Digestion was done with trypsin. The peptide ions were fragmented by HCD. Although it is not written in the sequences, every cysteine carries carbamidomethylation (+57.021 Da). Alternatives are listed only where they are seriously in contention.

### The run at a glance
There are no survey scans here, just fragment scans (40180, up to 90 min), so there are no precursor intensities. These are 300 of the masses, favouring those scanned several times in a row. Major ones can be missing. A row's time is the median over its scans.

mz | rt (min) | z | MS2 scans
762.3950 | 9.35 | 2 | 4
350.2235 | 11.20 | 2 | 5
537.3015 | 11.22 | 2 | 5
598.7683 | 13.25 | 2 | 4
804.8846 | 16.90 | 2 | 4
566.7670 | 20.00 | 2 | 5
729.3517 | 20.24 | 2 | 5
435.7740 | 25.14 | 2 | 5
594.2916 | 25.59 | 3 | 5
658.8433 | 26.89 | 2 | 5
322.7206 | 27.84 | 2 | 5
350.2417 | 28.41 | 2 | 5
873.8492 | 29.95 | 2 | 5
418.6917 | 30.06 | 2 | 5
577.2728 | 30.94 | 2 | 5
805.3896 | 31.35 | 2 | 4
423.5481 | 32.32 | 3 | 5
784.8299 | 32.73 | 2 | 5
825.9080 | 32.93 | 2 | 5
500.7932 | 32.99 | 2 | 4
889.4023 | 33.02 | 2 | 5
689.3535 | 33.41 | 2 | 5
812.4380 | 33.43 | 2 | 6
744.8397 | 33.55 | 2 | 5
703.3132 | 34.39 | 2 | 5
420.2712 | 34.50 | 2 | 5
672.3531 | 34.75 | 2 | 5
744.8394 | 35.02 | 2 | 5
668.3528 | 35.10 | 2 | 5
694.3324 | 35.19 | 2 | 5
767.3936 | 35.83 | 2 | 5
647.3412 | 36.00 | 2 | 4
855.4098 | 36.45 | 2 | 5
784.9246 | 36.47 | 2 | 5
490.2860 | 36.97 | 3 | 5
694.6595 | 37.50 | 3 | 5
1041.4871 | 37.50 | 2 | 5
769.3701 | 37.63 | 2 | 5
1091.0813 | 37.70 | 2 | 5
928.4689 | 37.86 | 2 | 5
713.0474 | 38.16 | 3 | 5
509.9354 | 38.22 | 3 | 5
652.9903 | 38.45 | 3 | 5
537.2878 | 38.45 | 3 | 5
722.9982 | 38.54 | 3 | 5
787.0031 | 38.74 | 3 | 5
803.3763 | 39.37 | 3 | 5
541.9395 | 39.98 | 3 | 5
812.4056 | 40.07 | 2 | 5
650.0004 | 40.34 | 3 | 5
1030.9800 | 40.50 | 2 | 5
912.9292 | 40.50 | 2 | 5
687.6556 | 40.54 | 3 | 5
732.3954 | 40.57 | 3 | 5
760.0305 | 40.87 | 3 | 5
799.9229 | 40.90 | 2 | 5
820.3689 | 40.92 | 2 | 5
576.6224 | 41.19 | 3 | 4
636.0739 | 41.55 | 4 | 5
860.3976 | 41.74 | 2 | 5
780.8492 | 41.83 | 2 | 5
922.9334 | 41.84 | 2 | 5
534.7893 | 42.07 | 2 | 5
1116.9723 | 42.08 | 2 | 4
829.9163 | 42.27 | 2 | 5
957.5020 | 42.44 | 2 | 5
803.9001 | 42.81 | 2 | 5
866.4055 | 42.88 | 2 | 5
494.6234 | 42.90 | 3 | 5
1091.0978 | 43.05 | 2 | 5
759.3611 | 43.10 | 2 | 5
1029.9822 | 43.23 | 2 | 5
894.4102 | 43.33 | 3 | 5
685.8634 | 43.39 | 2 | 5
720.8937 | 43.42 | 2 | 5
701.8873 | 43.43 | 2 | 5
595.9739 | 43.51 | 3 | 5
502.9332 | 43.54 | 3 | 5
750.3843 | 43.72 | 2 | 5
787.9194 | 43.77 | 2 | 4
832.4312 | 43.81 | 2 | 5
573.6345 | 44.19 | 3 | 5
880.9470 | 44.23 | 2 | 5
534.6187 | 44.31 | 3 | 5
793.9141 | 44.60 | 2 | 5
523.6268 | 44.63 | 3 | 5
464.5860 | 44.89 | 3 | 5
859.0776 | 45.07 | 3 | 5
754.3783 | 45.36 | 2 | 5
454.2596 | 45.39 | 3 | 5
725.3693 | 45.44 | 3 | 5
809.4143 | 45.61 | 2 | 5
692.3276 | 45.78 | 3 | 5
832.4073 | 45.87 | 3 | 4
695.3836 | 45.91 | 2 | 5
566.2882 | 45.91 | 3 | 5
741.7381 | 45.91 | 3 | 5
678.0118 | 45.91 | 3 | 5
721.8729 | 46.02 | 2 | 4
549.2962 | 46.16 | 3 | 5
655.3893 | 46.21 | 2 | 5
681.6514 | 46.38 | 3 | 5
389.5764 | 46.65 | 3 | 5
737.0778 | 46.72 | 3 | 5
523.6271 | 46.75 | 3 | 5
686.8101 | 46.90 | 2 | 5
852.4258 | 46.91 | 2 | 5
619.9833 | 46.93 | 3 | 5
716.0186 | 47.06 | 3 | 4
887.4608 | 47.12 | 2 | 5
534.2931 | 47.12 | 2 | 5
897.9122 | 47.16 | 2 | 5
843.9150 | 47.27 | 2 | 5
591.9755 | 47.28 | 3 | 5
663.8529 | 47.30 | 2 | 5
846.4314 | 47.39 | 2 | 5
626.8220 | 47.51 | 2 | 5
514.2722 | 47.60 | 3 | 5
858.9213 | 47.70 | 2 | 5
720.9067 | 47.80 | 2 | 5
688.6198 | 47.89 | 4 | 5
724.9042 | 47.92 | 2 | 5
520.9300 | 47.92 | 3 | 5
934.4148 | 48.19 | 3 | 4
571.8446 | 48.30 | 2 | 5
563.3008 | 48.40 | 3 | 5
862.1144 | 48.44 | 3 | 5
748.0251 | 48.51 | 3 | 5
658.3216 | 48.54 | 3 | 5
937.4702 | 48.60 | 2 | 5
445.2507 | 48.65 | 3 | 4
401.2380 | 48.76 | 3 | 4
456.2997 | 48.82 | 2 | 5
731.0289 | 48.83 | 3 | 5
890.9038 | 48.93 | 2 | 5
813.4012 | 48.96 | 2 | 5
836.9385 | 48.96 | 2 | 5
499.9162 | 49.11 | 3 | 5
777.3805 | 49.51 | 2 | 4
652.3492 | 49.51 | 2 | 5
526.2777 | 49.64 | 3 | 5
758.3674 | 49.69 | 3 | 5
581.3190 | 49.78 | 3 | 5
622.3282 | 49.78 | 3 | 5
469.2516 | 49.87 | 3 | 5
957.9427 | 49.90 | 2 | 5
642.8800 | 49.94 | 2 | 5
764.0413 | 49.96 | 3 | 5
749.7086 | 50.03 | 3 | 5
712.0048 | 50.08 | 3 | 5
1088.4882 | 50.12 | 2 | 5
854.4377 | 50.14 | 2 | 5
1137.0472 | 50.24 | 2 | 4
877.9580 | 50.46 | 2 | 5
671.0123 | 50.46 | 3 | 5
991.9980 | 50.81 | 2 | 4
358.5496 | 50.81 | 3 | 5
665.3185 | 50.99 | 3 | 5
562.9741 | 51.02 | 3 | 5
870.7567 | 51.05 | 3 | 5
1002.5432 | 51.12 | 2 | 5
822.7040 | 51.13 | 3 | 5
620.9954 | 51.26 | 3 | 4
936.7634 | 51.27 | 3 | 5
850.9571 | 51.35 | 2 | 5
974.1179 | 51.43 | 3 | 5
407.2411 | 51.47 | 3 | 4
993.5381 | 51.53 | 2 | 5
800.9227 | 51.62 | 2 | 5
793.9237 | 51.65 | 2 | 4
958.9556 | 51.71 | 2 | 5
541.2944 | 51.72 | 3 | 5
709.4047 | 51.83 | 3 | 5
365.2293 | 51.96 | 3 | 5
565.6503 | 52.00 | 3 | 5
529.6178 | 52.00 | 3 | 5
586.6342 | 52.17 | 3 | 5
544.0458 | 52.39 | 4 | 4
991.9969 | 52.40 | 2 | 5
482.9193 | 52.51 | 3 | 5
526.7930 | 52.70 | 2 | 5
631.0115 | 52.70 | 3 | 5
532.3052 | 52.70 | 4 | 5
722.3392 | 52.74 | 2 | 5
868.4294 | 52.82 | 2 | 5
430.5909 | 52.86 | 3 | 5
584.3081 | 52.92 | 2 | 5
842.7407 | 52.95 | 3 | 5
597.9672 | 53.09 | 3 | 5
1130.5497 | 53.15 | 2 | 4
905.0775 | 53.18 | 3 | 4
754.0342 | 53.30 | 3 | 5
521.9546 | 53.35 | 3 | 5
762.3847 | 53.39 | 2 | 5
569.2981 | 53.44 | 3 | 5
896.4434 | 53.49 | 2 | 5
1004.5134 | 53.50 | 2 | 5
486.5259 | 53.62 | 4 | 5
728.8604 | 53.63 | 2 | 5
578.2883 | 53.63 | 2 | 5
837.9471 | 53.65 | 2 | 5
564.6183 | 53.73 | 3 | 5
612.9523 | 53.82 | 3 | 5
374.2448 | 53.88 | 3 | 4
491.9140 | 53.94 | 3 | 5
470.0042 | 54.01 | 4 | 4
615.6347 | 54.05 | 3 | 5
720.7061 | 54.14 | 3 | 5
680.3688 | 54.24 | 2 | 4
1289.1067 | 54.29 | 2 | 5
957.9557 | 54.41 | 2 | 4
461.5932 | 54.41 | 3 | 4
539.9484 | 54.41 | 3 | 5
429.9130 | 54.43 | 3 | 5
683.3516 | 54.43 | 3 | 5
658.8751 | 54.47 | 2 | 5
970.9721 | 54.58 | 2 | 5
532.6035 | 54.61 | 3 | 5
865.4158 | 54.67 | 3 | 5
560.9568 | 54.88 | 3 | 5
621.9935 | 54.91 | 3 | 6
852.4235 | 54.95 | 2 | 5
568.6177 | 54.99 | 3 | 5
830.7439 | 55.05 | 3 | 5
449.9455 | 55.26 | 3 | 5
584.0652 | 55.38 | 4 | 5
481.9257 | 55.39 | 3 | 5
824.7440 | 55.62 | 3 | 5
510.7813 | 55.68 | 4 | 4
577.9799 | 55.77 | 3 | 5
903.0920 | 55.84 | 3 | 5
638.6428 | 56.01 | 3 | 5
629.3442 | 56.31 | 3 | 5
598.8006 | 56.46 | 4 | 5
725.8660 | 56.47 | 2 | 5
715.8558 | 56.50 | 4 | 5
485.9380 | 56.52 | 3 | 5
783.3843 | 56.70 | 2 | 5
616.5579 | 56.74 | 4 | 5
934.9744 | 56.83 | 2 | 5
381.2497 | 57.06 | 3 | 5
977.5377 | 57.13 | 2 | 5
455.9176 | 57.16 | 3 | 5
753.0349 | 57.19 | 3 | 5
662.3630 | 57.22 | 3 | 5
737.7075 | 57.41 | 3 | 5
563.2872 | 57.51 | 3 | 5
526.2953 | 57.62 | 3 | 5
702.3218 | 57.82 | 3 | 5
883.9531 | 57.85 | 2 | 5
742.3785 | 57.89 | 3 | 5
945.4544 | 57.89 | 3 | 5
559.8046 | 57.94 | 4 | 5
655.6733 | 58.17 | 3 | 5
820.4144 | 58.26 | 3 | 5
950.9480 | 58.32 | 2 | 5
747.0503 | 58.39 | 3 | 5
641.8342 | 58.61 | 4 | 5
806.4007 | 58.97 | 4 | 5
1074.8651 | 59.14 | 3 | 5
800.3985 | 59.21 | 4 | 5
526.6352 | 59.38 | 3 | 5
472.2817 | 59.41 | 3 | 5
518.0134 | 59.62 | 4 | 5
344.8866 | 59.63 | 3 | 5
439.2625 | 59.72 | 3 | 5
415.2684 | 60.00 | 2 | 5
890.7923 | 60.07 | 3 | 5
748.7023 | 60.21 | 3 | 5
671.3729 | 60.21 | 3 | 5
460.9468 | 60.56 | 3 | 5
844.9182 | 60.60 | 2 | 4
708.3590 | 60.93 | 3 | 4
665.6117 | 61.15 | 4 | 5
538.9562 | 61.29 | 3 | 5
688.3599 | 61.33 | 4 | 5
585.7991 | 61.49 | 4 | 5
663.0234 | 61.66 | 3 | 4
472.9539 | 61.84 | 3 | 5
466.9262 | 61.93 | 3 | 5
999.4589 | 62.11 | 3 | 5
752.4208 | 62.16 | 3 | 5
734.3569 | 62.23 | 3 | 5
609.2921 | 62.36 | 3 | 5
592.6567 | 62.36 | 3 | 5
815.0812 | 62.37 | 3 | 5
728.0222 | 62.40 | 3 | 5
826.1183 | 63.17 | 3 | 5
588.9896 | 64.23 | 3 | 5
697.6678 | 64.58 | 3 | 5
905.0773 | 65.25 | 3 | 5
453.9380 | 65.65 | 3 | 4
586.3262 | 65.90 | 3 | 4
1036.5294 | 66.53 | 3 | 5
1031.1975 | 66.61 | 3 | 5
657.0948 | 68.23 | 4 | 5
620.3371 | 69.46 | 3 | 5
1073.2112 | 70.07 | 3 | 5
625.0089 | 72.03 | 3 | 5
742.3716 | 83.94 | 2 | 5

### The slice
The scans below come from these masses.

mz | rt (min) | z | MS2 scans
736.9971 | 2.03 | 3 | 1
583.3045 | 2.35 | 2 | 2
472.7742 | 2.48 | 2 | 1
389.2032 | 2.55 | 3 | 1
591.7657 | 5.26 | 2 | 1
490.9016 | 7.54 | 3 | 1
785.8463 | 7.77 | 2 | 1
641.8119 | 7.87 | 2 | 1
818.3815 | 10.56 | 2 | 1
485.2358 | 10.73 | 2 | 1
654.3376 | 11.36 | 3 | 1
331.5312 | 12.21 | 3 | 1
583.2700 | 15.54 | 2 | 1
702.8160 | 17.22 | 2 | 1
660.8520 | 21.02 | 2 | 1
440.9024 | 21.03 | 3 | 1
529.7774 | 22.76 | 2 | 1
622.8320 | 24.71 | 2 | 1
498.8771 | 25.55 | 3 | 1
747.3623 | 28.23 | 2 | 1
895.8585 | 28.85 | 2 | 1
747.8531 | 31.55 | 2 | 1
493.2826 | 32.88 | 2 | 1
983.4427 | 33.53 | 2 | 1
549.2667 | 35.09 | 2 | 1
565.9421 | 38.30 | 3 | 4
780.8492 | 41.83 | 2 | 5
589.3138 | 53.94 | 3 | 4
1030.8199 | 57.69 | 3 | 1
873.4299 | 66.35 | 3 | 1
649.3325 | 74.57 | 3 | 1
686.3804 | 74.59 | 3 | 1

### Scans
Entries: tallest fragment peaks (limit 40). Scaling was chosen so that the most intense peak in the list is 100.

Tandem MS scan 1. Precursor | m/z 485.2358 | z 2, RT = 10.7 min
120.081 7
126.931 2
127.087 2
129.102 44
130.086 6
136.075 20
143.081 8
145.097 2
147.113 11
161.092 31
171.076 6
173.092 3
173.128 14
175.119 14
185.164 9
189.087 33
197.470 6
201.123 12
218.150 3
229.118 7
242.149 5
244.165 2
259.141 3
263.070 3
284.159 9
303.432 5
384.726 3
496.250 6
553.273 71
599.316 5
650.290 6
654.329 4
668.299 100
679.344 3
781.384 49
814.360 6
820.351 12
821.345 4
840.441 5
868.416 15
Peak assignments:
- y1, 175.119
- y4, 496.250
- y5, 553.273
- y6, 668.299
- y7, 781.384
- y8, 868.416
- b2, 189.087
- y2-NH3, 259.141
- y6-H2O, 650.290
- b2-H2O, 171.076
- b3-H2O, 284.159
- a2, 161.092
- int SI-CO, 173.128
- int SI, 201.123
- int ID, 229.118
- Y immonium, 136.075
Proposed peptides:
1. TSIDGGYTR	secure

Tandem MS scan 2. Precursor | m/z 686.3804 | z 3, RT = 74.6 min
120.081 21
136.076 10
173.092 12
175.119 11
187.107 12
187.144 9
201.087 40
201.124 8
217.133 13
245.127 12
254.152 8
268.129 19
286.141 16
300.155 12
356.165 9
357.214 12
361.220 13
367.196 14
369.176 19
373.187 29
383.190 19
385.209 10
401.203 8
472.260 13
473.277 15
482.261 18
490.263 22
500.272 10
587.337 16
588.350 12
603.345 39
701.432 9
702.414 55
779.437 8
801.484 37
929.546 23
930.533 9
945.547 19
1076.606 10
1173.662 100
Peak assignments:
- y1, 175.119
- y3, 361.220
- y4, 490.263
- y5, 603.345
- y6, 702.414
- y7, 801.484
- y8, 929.546
- y9, 1076.606
- y10, 1173.662
- y10^2+, 587.337
- y14^2+, 779.437
- b2, 201.087
- b3, 300.155
- b5, 500.272
- b4-H2O, 369.176
- b5-H2O, 482.261
- a2, 173.092
- int VS, 187.107
- int SL, 201.124
- int PF-CO, 217.133
- int PF, 245.127
- int PST-H2O, 268.129
- int PST, 286.141
- int PFQ, 373.187
- int SLPS, 385.209
- F immonium, 120.081
Proposed peptides:
1. AEVSLPSTVPFQVVIESVR	secure

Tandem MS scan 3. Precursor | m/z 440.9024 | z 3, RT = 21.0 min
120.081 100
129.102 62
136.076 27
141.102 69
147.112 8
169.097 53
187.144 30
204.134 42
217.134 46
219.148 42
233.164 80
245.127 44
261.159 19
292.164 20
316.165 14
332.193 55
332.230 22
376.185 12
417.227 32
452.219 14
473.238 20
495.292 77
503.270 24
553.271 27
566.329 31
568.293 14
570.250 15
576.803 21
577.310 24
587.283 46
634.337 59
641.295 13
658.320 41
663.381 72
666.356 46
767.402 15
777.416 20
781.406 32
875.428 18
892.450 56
Peak assignments:
- y1, 147.112
- y2, 204.134
- y3, 332.230
- y4, 495.292
- y5, 566.329
- y6, 663.381
- y6^2+, 332.193
- y8, 892.450
- y9^2+, 503.270
- y10^2+, 576.803
- y11^3+, 417.227
- b2, 169.097
- b3, 316.165
- b6, 658.320
- y1-H2O, 129.102
- y8-NH3, 875.428
- y10-NH3^2+, 568.293
- b6-NH3, 641.295
- a2, 141.102
- int PF-CO, 217.134
- int FI-CO, 233.164
- int PF, 245.127
- int FI, 261.159
- int YK, 292.164
- int FID, 376.185
- int PFID, 473.238
- int PFIDN, 587.283
- F immonium, 120.081
- Y immonium, 136.076
- y10^2+ M+1, 577.310
Proposed peptides:
1. APFIDNPAYKGK	secure

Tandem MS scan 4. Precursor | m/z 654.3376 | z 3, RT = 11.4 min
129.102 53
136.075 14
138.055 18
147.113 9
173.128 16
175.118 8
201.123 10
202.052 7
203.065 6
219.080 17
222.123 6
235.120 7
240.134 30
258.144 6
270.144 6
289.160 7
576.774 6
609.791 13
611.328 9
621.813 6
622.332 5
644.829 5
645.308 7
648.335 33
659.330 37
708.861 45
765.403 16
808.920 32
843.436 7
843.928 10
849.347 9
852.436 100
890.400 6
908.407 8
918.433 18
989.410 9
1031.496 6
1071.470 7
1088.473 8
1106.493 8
Peak assignments:
- y1, 175.118
- y2, 289.160
- y10^2+, 609.791
- y11^2+, 659.330
- y12^2+, 708.861
- y13^2+, 765.403
- y14^2+, 808.920
- y15^2+, 852.436
- y16^3+, 611.328
- b2, 258.144
- y15-H2O^2+, 843.436
- y15-NH3^2+, 843.928
- b2-H2O, 240.134
- precursor-H2O^3+, 648.335
- int SL-CO, 173.128
- int SL, 201.123
Proposed peptides:
1. EKSSLVVQVNSSERENR	secure

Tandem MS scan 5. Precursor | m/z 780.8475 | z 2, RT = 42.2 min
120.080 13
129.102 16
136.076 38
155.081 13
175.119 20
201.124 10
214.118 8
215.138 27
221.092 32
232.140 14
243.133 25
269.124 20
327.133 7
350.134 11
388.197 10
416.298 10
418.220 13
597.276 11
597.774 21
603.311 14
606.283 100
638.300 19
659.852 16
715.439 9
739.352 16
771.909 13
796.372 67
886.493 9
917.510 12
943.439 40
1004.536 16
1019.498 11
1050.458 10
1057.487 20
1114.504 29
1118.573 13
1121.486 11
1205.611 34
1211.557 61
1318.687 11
Peak assignments:
- y1, 175.119
- y2, 232.140
- y3, 418.220
- y5, 638.300
- y6, 739.352
- y7, 796.372
- y8, 943.439
- y9, 1057.487
- y10, 1114.504
- y11, 1211.557
- y11^2+, 606.283
- b2, 221.092
- b3, 350.134
- y11-H2O^2+, 597.276
- y11-NH3^2+, 597.774
- int PG, 155.081
- int PGN, 269.124
- F immonium, 120.080
- Y immonium, 136.076
Proposed peptides:
1. YGEPGNFGTGYWGR	secure

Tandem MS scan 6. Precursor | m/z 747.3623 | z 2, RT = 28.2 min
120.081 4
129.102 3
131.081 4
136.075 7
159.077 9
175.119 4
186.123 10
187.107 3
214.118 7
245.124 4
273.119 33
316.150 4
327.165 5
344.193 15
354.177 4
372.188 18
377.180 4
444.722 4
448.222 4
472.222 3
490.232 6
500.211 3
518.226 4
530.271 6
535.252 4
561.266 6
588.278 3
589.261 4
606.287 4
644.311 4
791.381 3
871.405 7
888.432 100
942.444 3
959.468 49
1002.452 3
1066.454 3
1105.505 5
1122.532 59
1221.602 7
Peak assignments:
- y1, 175.119
- y5, 530.271
- y6, 644.311
- y7, 791.381
- y8, 888.432
- y8^2+, 444.722
- y9, 959.468
- y10, 1122.532
- y11, 1221.602
- b2, 159.077
- b3, 273.119
- b4, 372.188
- b5, 535.252
- b6, 606.287
- y8-NH3, 871.405
- y9-NH3, 942.444
- y10-NH3, 1105.505
- b4-H2O, 354.177
- b5-NH3, 518.226
- b6-H2O, 588.278
- b6-NH3, 589.261
- a2, 131.081
- a3, 245.124
- a4, 344.193
- int NV-CO, 186.123
- int NV, 214.118
- int NVY, 377.180
- int ANVY, 448.222
- F immonium, 120.081
- Y immonium, 136.075
Proposed peptides:
1. SANVYAPFNGPNSR	secure

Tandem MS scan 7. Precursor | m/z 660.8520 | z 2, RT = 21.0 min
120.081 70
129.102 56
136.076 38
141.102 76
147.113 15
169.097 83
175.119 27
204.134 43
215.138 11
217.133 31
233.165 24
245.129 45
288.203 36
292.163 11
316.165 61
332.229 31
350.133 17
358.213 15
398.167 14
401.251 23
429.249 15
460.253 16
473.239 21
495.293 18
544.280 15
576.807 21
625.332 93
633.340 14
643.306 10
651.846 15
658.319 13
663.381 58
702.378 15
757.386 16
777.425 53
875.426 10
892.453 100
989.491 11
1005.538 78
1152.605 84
The same neutral mass as scan 3, in a different charge state and at about the same time. Shared peaks include scan 3's b6, y1, y2, y3, y4, y6, y8 and y10^2+.
Peak assignments:
- y1, 147.113
- y2, 204.134
- y3, 332.229
- y4, 495.293
- y6, 663.381
- y7, 777.425
- y8, 892.453
- y9, 1005.538
- y10, 1152.605
- y10^2+, 576.807
- y11^2+, 625.332
- b2, 169.097
- b3, 316.165
- b4, 429.249
- b5, 544.280
- b6, 658.319
- y1-H2O, 129.102
- y8-NH3, 875.426
- a2, 141.102
- precursor-H2O^2+, 651.846
- int PF-CO, 217.133
- int PF, 245.129
- int YK, 292.163
- int PFI, 358.213
- int DNPA, 398.167
- int PAYK, 460.253
- int PFID, 473.239
- F immonium, 120.081
- Y immonium, 136.076
Proposed peptides:
1. APFIDNPAYKGK	secure

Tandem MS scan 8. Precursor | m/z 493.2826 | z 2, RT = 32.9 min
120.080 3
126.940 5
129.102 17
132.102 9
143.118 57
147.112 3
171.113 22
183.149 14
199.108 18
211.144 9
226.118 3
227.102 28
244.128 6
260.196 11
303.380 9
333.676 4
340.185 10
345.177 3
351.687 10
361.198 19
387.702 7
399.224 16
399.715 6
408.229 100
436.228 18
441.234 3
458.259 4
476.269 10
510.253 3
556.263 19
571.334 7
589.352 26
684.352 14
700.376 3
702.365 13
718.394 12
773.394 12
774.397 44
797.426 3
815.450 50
Peak assignments:
- y1, 132.102
- y2, 260.196
- y4, 476.269
- y5, 589.352
- y6, 718.394
- y7, 815.450
- y7^2+, 408.229
- b2, 171.113
- y4-H2O, 458.259
- y7-H2O^2+, 399.224
- y7-NH3^2+, 399.715
- a2, 143.118
- int PE-CO, 199.108
- int PE, 227.102
- int DK, 244.128
- int PEL, 340.185
- int TDK, 345.177
- int PELT, 441.234
- int PELTD, 556.263
- int PELTDK, 684.352
Proposed peptides:
1. AVPELTDKI	secure

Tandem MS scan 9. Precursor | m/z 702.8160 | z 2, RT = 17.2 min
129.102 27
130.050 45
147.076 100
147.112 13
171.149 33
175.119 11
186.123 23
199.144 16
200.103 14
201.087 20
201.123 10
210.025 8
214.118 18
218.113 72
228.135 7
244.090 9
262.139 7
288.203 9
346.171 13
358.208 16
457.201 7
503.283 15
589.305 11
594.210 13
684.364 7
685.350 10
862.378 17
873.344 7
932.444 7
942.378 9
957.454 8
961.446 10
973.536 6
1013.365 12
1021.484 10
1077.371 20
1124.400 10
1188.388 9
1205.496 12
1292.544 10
Peak assignments:
- y1, 147.076
- y2, 218.113
- y4, 346.171
- b2, 214.118
- b4, 457.201
- y1-NH3, 130.050
- y2-H2O, 200.103
- y2-NH3, 201.087
- b9-H2O, 942.378
- a2, 186.123
- int VGA, 228.135
- int NE, 244.090
Proposed peptides:
1. NVNEGTEESVGAAQ	probable

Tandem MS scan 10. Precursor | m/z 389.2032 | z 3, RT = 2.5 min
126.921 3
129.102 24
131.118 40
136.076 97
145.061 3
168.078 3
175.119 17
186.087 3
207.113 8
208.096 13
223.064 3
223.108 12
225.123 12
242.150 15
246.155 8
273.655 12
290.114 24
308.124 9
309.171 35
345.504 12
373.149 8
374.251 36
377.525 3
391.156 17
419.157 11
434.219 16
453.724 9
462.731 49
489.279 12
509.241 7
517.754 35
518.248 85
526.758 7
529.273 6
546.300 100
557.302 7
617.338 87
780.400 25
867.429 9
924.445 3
Peak assignments:
- y1, 175.119
- y2, 246.155
- y3, 374.251
- y4, 489.279
- y5, 546.300
- y5^2+, 273.655
- y6, 617.338
- y6^2+, 309.171
- y7, 780.400
- y8, 867.429
- y8^2+, 434.219
- y9, 924.445
- y9^2+, 462.731
- y10^2+, 526.758
- b2, 242.150
- y5-NH3, 529.273
- y9-H2O^2+, 453.724
- y10-H2O^2+, 517.754
- y10-NH3^2+, 518.248
- b2-NH3, 225.123
- int GS, 145.061
- int QG, 186.087
- int GSY-H2O, 290.114
- int GSY, 308.124
- Y immonium, 136.076
Proposed peptides:
1. LQGSYAGDKAR	secure

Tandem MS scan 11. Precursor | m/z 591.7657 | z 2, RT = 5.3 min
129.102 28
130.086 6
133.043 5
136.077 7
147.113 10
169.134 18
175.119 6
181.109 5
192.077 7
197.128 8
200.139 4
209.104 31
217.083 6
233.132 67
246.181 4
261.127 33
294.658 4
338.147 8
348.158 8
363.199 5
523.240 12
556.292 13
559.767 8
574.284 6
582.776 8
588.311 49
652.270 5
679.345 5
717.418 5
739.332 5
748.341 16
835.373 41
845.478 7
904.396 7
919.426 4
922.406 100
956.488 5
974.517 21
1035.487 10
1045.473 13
Peak assignments:
- y1, 175.119
- y3, 363.199
- y5, 588.311
- y5^2+, 294.658
- y6, 748.341
- y7, 835.373
- y8, 922.406
- y9, 1035.487
- b2, 261.127
- b3, 348.158
- y8-H2O, 904.396
- b2-CH4SO, 197.128
- a2, 233.132
- precursor-CH4SO^2+, 559.767
- C(cam) immonium, 133.043
Proposed peptides:
1. M(+15.99)LSSCPQTSR	secure

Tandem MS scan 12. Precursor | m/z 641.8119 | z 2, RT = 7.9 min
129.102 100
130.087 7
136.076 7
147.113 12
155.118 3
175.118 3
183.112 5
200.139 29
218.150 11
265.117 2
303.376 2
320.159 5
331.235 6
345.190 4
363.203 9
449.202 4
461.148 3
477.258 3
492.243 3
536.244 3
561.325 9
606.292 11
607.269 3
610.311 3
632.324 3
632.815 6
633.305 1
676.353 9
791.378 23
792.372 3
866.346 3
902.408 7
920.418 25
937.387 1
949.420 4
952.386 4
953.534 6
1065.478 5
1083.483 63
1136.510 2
Peak assignments:
- y1, 147.113
- y2, 218.150
- y3, 331.235
- y5, 561.325
- y6, 676.353
- y7, 791.378
- y8, 920.418
- y9, 1083.483
- y10^2+, 606.292
- b2, 200.139
- b3, 363.203
- b4, 492.243
- b5, 607.269
- b8, 952.386
- b9, 1065.478
- b10, 1136.510
- y1-H2O, 129.102
- y1-NH3, 130.087
- y8-H2O, 902.408
- b2-NH3, 183.112
- b3-H2O, 345.190
- int EN(+0.98)DT, 461.148
- Y immonium, 136.076
Proposed peptides:
1. AKYEN(+0.98)DTEIAK	secure

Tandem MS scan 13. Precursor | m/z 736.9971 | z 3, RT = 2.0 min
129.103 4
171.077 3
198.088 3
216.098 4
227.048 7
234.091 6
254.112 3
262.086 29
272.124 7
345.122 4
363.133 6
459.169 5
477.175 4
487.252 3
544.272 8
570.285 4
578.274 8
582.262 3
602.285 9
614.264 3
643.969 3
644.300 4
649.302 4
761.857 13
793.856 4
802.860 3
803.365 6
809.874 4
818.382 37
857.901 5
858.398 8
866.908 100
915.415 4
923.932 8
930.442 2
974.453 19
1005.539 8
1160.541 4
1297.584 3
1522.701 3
Peak assignments:
- y4, 487.252
- y5, 544.272
- y7, 803.365
- y11, 1160.541
- y12, 1297.584
- y12^2+, 649.302
- y14, 1522.701
- y14^2+, 761.857
- y15^2+, 818.382
- y16^2+, 866.908
- y17^2+, 923.932
- y18^2+, 974.453
- b2, 262.086
- b3, 363.133
- b4, 477.175
- y1-H2O, 129.103
- y15-NH3^2+, 809.874
- y16-H2O^2+, 857.901
- y16-NH3^2+, 858.398
- y17-NH3^2+, 915.415
- b3-H2O, 345.122
- b4-H2O, 459.169
- a2, 234.091
- int TN-H2O, 198.088
- int TN, 216.098
Proposed peptides:
1. TCTNPP(+15.99)PQHGGKDCVGPNEK	probable

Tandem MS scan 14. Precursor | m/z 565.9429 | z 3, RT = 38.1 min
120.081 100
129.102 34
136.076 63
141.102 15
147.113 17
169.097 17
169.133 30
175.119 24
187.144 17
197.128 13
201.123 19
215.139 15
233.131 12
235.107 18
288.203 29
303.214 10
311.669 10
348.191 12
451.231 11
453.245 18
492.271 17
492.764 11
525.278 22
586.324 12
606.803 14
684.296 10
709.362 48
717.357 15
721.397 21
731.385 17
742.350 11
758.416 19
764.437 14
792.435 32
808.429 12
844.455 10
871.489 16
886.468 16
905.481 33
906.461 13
Peak assignments:
- y1, 175.119
- y2, 303.214
- y6, 731.385
- y7, 844.455
- y12^2+, 717.357
- y10-NH3^2+, 606.803
- a2, 235.107
- F immonium, 120.081
Proposed peptides:
1. FDGFQQELNANEKR	probable

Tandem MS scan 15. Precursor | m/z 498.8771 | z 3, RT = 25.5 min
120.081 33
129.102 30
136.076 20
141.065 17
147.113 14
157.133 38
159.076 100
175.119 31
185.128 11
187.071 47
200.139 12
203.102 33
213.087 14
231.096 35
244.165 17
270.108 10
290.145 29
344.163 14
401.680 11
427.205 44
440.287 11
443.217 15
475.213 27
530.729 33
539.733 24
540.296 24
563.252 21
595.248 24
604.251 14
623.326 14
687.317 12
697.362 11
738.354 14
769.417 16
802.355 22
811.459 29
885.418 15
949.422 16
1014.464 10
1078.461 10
Peak assignments:
- y1, 175.119
- y2, 290.145
- y3, 427.205
- y4, 540.296
- y5, 687.317
- y5^2+, 344.163
- y6, 802.355
- y6^2+, 401.680
- y7, 949.422
- y7^2+, 475.213
- y8, 1078.461
- y8^2+, 539.733
- y9^2+, 604.251
- b2, 187.071
- y5-CH4SO, 623.326
- y6-CH4SO, 738.354
- y7-CH4SO, 885.418
- y8-CH4SO, 1014.464
- y8-H2O^2+, 530.729
- y9-H2O^2+, 595.248
- b3-H2O, 270.108
- a2, 159.076
- int TE-CO, 203.102
- int TE-H2O, 213.087
- int TE, 231.096
- F immonium, 120.081
Proposed peptides:
1. DATEEFDM(+15.99)LHDR	secure

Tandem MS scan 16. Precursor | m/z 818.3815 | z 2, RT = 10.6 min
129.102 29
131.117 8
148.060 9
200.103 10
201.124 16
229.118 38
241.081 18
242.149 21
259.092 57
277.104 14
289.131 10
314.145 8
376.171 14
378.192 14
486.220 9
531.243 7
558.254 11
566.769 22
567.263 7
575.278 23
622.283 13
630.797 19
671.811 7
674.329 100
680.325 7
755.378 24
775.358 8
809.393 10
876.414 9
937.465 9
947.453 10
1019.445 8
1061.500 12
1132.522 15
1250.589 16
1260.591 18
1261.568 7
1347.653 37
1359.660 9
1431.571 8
Peak assignments: nothing assigned
Proposed peptides: no confident match

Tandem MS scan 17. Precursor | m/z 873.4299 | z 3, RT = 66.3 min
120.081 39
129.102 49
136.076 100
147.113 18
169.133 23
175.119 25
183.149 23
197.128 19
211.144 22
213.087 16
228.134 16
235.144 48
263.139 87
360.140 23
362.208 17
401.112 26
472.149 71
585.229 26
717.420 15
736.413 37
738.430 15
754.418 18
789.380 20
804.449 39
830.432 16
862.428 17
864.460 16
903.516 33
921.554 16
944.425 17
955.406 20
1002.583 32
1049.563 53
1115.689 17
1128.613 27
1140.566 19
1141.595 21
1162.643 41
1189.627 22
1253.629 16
Peak assignments: nothing assigned
Proposed peptides: no peptide assigned

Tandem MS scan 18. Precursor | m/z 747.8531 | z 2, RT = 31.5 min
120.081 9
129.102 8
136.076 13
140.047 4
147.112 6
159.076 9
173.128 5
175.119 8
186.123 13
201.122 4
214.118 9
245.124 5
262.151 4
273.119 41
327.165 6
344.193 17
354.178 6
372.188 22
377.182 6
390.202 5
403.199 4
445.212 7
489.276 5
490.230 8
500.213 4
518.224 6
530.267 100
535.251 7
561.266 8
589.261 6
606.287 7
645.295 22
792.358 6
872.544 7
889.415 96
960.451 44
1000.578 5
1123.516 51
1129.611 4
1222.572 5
Against scan 6, this peptide measures about 0.98 Da heavier. Shared peaks include scan 6's b2, b3, b4, b5, b6, y1 and y5. Shifted by that mass, divided by the ion's charge: scan 6's y6 to 645.295, y7 to 792.358, y8 to 889.415, y8^2+ to 445.212, y9 to 960.451.
Peak assignments:
- y1, 175.119
- y2, 262.151
- y5, 530.267
- y6, 645.295
- y7, 792.358
- y8, 889.415
- y8^2+, 445.212
- y9, 960.451
- y10, 1123.516
- y11, 1222.572
- b2, 159.076
- b3, 273.119
- b4, 372.188
- b5, 535.251
- b6, 606.287
- b4-H2O, 354.178
- b5-NH3, 518.224
- b6-NH3, 589.261
- a3, 245.124
- a4, 344.193
- int NV-CO, 186.123
- int NV, 214.118
- int NVY, 377.182
- F immonium, 120.081
- Y immonium, 136.076
Proposed peptides:
1. SANVYAPFN(+0.98)GPNSR	secure

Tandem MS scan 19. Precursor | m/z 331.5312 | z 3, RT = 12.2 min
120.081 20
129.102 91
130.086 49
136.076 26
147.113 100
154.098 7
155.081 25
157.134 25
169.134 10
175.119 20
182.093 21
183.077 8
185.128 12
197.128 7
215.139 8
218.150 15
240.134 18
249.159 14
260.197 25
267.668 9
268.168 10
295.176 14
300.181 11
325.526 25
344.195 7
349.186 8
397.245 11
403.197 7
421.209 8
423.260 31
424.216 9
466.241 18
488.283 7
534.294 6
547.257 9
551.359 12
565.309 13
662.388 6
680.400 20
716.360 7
Peak assignments:
- y1, 147.113
- y2, 260.197
- y3, 423.260
- y4, 551.359
- y5, 680.400
- y6^2+, 397.245
- y1-H2O, 129.102
- y1-NH3, 130.086
- y4-NH3^2+, 267.668
- y5-H2O, 662.388
- b2-H2O, 182.093
- b2-NH3, 183.077
- b3-H2O, 295.176
- b4-H2O, 424.216
- b6-NH3, 716.360
- precursor-H2O^3+, 325.526
- int AI-CO, 157.134
- int AI, 185.128
- int EKY-H2O, 403.197
- int EKY, 421.209
- int IEKY, 534.294
- Y immonium, 136.076
Proposed peptides:
1. QAIEKYIK	secure

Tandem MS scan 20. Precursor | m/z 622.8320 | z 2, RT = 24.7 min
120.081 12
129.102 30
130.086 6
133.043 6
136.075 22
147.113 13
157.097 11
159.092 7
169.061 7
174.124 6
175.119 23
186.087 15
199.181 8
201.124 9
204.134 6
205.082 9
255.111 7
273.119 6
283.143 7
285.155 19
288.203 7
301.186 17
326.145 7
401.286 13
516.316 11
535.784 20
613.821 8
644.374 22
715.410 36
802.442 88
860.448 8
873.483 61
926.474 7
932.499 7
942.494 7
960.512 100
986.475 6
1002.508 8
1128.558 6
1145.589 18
Peak assignments:
- y1, 175.119
- y2, 288.203
- y3, 401.286
- y4, 516.316
- y5, 644.374
- y6, 715.410
- y7, 802.442
- y8, 873.483
- y9, 960.512
- y11, 1145.589
- b2, 157.097
- b3, 285.155
- y9-H2O, 942.494
- y10-H2O^2+, 535.784
- y11-NH3, 1128.558
- a2, 129.102
- precursor-H2O^2+, 613.821
- int GQ, 186.087
- int GQS-H2O, 255.111
- int GQS, 273.119
Proposed peptides:
1. VGQSASAQDLLR	secure

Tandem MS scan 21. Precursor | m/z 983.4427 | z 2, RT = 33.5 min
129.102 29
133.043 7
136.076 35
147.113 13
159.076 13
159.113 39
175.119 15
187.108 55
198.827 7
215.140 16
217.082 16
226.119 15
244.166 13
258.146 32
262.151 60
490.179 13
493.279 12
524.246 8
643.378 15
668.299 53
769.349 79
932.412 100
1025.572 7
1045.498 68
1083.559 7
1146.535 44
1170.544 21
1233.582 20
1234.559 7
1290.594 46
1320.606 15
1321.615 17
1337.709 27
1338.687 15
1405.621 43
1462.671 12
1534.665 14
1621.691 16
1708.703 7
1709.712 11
Peak assignments:
- y1, 175.119
- y2, 262.151
- y4, 524.246
- y6, 668.299
- y7, 769.349
- y8, 932.412
- y9, 1045.498
- y10, 1146.535
- y11, 1233.582
- y12, 1290.594
- y13, 1405.621
- y14, 1534.665
- y15, 1621.691
- b2, 187.108
- b3, 258.146
- a2, 159.113
- int AS, 159.076
- int TL, 215.140
- int SE, 217.082
- Y immonium, 136.076
Proposed peptides:
1. SVASSEDGSTLYTGSFDSR	secure

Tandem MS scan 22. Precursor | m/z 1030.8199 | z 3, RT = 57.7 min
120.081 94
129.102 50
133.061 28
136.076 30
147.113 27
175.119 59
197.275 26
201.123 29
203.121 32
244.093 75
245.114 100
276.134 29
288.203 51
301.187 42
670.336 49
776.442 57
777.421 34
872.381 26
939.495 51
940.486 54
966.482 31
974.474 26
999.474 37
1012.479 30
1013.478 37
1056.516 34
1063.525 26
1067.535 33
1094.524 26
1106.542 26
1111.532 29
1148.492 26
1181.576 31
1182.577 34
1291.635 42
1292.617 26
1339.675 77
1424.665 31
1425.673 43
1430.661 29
Peak assignments:
- y1, 175.119
- y2, 288.203
- y8, 939.495
- y9, 1067.535
- y10, 1181.576
- y12, 1424.665
- b8, 872.381
- b10, 1148.492
- y11-H2O, 1291.635
- y11-NH3, 1292.617
- F immonium, 120.081
- Y immonium, 136.076
- y10 M+1, 1182.577
- y12 M+1, 1425.673
Proposed peptides:
1. PTTNQQSDEFQQFLDQNQYSSNSILR picked at isotope +2	favoured
2. PTTNQQSDEFQQFLDQN(+0.98)QYSSNSILR picked at isotope +1	outside chance
Deamidation and a 13C precursor both add about 1 Da.

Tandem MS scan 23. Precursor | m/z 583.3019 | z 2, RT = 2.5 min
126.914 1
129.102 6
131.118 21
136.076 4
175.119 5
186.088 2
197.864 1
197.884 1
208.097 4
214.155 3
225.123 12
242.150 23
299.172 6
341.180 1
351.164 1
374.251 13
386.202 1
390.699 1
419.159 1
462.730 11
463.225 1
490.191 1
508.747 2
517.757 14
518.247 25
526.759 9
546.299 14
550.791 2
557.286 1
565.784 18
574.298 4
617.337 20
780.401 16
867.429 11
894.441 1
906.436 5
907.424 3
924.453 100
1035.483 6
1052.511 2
Same neutral mass as scan 10, at another charge and at about the same time. Shared peaks include scan 10's y3, y5, y6, y7, y8, y9, y9^2+ and y10^2+.
Peak assignments:
- y1, 175.119
- y3, 374.251
- y5, 546.299
- y6, 617.337
- y7, 780.401
- y7^2+, 390.699
- y8, 867.429
- y9, 924.453
- y9^2+, 462.730
- y10, 1052.511
- y10^2+, 526.759
- b2, 242.150
- b3, 299.172
- b4, 386.202
- y9-H2O, 906.436
- y9-NH3, 907.424
- y10-NH3, 1035.483
- y10-H2O^2+, 517.757
- y10-NH3^2+, 518.247
- b2-NH3, 225.123
- a2, 214.155
- precursor-H2O^2+, 574.298
- int QG, 186.088
- Y immonium, 136.076
Proposed peptides:
1. LQGSYAGDKAR	secure

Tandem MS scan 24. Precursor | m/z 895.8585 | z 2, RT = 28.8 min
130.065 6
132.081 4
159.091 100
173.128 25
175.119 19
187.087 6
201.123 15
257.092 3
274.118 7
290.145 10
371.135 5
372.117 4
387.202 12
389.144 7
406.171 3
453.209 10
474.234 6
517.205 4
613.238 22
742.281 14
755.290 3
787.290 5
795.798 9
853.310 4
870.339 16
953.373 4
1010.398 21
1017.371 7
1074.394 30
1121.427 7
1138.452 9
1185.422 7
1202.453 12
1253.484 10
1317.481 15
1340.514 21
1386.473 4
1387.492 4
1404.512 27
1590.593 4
Peak assignments:
- y1, 175.119
- y2, 290.145
- y3, 453.209
- y4, 613.238
- y5, 742.281
- y6, 870.339
- y7, 1017.371
- y8, 1074.394
- y9, 1202.453
- y10, 1317.481
- y11, 1404.512
- y12, 1590.593
- y12^2+, 795.798
- b2, 201.123
- b3, 387.202
- b4, 474.234
- y6-NH3, 853.310
- y7-CH4SO, 953.373
- y8-CH4SO, 1010.398
- y9-CH4SO, 1138.452
- y9-NH3, 1185.422
- y10-CH4SO, 1253.484
- y11-CH4SO, 1340.514
- y11-NH3, 1387.492
- y12-NH3^2+, 787.290
- a2, 173.128
- int WS, 274.118
- int WSD-H2O, 371.135
- int WSD, 389.144
- int WSDQ, 517.205
- W immonium, 159.091
Proposed peptides:
1. SLWSDQGM(+15.99)QECYDR	secure

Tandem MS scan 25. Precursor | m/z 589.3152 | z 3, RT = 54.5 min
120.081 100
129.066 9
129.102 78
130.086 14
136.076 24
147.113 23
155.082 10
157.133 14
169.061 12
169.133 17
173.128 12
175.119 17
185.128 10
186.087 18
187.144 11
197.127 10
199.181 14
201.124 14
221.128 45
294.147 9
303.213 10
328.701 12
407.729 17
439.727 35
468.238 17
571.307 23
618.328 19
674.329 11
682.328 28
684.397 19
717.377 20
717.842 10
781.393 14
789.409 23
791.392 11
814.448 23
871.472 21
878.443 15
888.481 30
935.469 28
Peak assignments:
- y1, 147.113
- y2, 294.147
- y5, 682.328
- y6, 781.393
- y7, 878.443
- y7^2+, 439.727
- y8, 935.469
- y8^2+, 468.238
- b2, 185.128
- b5, 571.307
- b6, 684.397
- b8, 888.481
- y1-H2O, 129.102
- y1-NH3, 130.086
- y5-CH4SO, 618.328
- y7-CH4SO, 814.448
- y7-CH4SO^2+, 407.729
- y8-CH4SO, 871.472
- a2, 157.133
- int GP, 155.082
- int PV-CO, 169.133
- int PV, 197.127
- F immonium, 120.081
Proposed peptides:
1. IAKEEIFGPVM(+15.99)QIM(+15.99)K	secure

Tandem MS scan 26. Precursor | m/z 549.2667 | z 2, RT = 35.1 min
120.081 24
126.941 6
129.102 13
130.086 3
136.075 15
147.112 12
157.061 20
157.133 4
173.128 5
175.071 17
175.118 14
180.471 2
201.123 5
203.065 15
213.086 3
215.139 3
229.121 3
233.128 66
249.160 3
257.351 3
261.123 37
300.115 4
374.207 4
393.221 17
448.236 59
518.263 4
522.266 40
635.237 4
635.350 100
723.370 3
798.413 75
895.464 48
Peak assignments:
- y1, 175.118
- y3, 393.221
- y4, 522.266
- y5, 635.350
- y6, 798.413
- y7, 895.464
- y7^2+, 448.236
- b2, 203.065
- b3, 300.115
- a2, 175.071
- int DP, 213.086
- int PY-CO, 233.128
- int PY, 261.123
- int PYL, 374.207
- F immonium, 120.081
- Y immonium, 136.075
Proposed peptides:
1. SDPYLEFAR	secure

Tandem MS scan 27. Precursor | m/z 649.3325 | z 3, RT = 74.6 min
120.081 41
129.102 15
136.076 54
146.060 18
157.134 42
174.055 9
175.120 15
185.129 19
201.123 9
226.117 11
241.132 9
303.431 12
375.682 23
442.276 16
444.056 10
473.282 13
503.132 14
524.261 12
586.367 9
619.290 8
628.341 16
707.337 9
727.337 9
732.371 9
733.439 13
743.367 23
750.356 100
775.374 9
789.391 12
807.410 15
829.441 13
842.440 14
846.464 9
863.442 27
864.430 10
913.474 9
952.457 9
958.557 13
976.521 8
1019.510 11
Peak assignments:
- y1, 175.120
- y3, 524.261
- y5, 750.356
- y5^2+, 375.682
- y6, 863.442
- y7, 976.521
- b8, 807.410
- b6-H2O, 619.290
- b7-H2O, 732.371
- b8-H2O, 789.391
- b9-H2O, 952.457
- F immonium, 120.081
- Y immonium, 136.076
Proposed peptides:
1. VAM(+15.99)FATIGYILPEYWR	probable

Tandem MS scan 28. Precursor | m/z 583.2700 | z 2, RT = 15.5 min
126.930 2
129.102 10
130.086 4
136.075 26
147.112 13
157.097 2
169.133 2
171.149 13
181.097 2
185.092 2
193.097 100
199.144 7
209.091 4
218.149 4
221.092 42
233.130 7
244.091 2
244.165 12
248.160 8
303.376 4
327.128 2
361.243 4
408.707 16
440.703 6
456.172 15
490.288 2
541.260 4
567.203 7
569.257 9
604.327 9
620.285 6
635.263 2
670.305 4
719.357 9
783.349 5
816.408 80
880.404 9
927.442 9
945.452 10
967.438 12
Peak assignments:
- y1, 147.112
- y2, 248.160
- y3, 361.243
- y4, 490.288
- y5, 604.327
- y6, 719.357
- y7, 816.408
- y7^2+, 408.707
- y8, 945.452
- b2, 221.092
- y1-H2O, 129.102
- y1-NH3, 130.086
- y8-H2O, 927.442
- a2, 193.097
- int NE, 244.091
- int PDN, 327.128
- int EPDN, 456.172
- int PDNEI, 569.257
- int PDNEIT, 670.305
- Y immonium, 136.075
Proposed peptides:
1. GYEPDNEITK	secure

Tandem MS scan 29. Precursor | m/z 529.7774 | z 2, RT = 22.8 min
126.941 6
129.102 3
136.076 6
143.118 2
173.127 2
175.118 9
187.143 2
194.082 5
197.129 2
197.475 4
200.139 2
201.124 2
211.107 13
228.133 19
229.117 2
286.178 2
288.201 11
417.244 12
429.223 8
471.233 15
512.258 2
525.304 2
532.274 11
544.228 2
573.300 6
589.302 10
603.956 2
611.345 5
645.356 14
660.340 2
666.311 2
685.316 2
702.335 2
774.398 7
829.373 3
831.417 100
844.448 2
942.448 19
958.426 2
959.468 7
Peak assignments:
- y1, 175.118
- y2, 288.201
- y3, 417.244
- y4, 532.274
- y5, 645.356
- y6, 774.398
- y7, 831.417
- y8, 959.468
- b2, 228.133
- y8-NH3, 942.448
- y8-H2O^2+, 471.233
- b2-NH3, 211.107
- a2, 200.139
- int LD-CO, 201.124
- int LD, 229.117
Proposed peptides:
1. VQGELDELR	secure

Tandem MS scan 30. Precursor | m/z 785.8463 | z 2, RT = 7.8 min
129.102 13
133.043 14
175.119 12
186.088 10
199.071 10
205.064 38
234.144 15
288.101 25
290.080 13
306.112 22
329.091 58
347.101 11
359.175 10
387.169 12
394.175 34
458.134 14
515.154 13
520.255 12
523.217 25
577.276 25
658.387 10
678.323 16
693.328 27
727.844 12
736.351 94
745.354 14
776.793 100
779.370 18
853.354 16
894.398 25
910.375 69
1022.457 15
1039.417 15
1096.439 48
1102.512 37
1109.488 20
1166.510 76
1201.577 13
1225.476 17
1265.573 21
Peak assignments:
- y1, 175.119
- y4, 520.255
- y5, 577.276
- y6, 678.323
- y7, 779.370
- y8, 894.398
- y9, 1022.457
- y10, 1109.488
- y11, 1166.510
- y12, 1265.573
- b2, 205.064
- b3, 306.112
- y11-CH4SO, 1102.512
- y12-CH4SO, 1201.577
- b3-H2O, 288.101
- b4-H2O, 387.169
Proposed peptides:
1. M(+15.99)GTVGSQDTTGPM(+15.99)TR	secure

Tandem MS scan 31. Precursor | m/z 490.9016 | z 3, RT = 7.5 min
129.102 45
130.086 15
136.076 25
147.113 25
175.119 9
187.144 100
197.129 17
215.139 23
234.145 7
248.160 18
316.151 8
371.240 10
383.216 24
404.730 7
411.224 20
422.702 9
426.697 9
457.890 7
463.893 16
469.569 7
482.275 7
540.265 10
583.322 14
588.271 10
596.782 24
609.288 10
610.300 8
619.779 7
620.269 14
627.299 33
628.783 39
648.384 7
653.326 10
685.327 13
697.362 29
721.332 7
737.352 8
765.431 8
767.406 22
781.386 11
Peak assignments:
- y1, 147.113
- y2, 248.160
- y3, 411.224
- y4, 540.265
- y5, 627.299
- y10^2+, 628.783
- y11^2+, 685.327
- b2, 215.139
- b3, 371.240
- b5, 583.322
- b6, 697.362
- b7^2+, 422.702
- y1-H2O, 129.102
- y1-NH3, 130.086
- y5-H2O, 609.288
- y10-CH4SO^2+, 596.782
- y10-H2O^2+, 619.779
- y10-NH3^2+, 620.269
- y11-CH4SO^2+, 653.326
- b2-H2O, 197.129
- a2, 187.144
- precursor-CH4SO^3+, 469.569
- int IRPD, 482.275
- Y immonium, 136.076
Proposed peptides:
1. TIRPDNM(+15.99)SEYTK	secure

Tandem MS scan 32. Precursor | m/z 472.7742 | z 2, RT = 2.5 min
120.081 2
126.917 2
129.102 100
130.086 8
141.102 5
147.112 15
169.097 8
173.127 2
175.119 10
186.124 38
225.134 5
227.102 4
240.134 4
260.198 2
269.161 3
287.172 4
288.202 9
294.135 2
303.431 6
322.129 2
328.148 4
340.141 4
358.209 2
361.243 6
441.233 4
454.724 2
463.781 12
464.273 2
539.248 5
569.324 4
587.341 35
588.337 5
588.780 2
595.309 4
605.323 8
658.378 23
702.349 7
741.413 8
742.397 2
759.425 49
Peak assignments:
- y1, 147.112
- y2, 260.198
- y3, 361.243
- y5, 587.341
- y6, 658.378
- y7, 759.425
- b2, 186.124
- b3, 287.172
- b4, 358.209
- y1-H2O, 129.102
- y1-NH3, 130.086
- y5-H2O, 569.324
- y7-H2O, 741.413
- y7-NH3, 742.397
- b2-NH3, 169.097
- b3-H2O, 269.161
- int PE, 227.102
- int PET, 328.148
- int PETL, 441.233
Proposed peptides:
1. GKTAPETLK	secure

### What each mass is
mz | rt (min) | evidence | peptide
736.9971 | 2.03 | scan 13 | TCTNPP(+15.99)PQHGGKDCVGPNEK
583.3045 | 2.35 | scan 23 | LQGSYAGDKAR
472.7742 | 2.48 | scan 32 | GKTAPETLK
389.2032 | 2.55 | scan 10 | LQGSYAGDKAR
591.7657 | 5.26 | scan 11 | M(+15.99)LSSCPQTSR
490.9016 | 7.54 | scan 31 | TIRPDNM(+15.99)SEYTK
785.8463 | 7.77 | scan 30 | M(+15.99)GTVGSQDTTGPM(+15.99)TR
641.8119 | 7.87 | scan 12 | AKYEN(+0.98)DTEIAK
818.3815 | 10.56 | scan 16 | unlabelled
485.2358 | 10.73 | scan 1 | TSIDGGYTR
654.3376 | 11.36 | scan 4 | EKSSLVVQVNSSERENR
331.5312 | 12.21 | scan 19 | QAIEKYIK
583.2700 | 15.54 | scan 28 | GYEPDNEITK
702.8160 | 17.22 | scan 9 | NVNEGTEESVGAAQ
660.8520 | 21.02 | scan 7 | APFIDNPAYKGK
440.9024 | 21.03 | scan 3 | APFIDNPAYKGK
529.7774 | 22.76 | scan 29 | VQGELDELR
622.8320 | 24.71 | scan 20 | VGQSASAQDLLR
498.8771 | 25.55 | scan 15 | DATEEFDM(+15.99)LHDR
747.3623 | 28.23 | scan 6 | SANVYAPFNGPNSR
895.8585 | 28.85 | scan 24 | SLWSDQGM(+15.99)QECYDR
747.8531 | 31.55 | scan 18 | SANVYAPFN(+0.98)GPNSR
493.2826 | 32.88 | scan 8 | AVPELTDKI
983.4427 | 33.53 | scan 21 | SVASSEDGSTLYTGSFDSR
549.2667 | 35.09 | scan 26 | SDPYLEFAR
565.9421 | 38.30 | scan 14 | FDGFQQELNANEKR
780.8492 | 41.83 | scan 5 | YGEPGNFGTGYWGR
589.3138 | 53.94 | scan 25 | IAKEEIFGPVM(+15.99)QIM(+15.99)K
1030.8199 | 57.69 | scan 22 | PTTNQQSDEFQQFLDQNQYSSNSILR picked at isotope +2 (uncertain)
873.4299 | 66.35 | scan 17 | unlabelled
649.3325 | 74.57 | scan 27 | VAM(+15.99)FATIGYILPEYWR
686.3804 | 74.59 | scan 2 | AEVSLPSTVPFQVVIESVR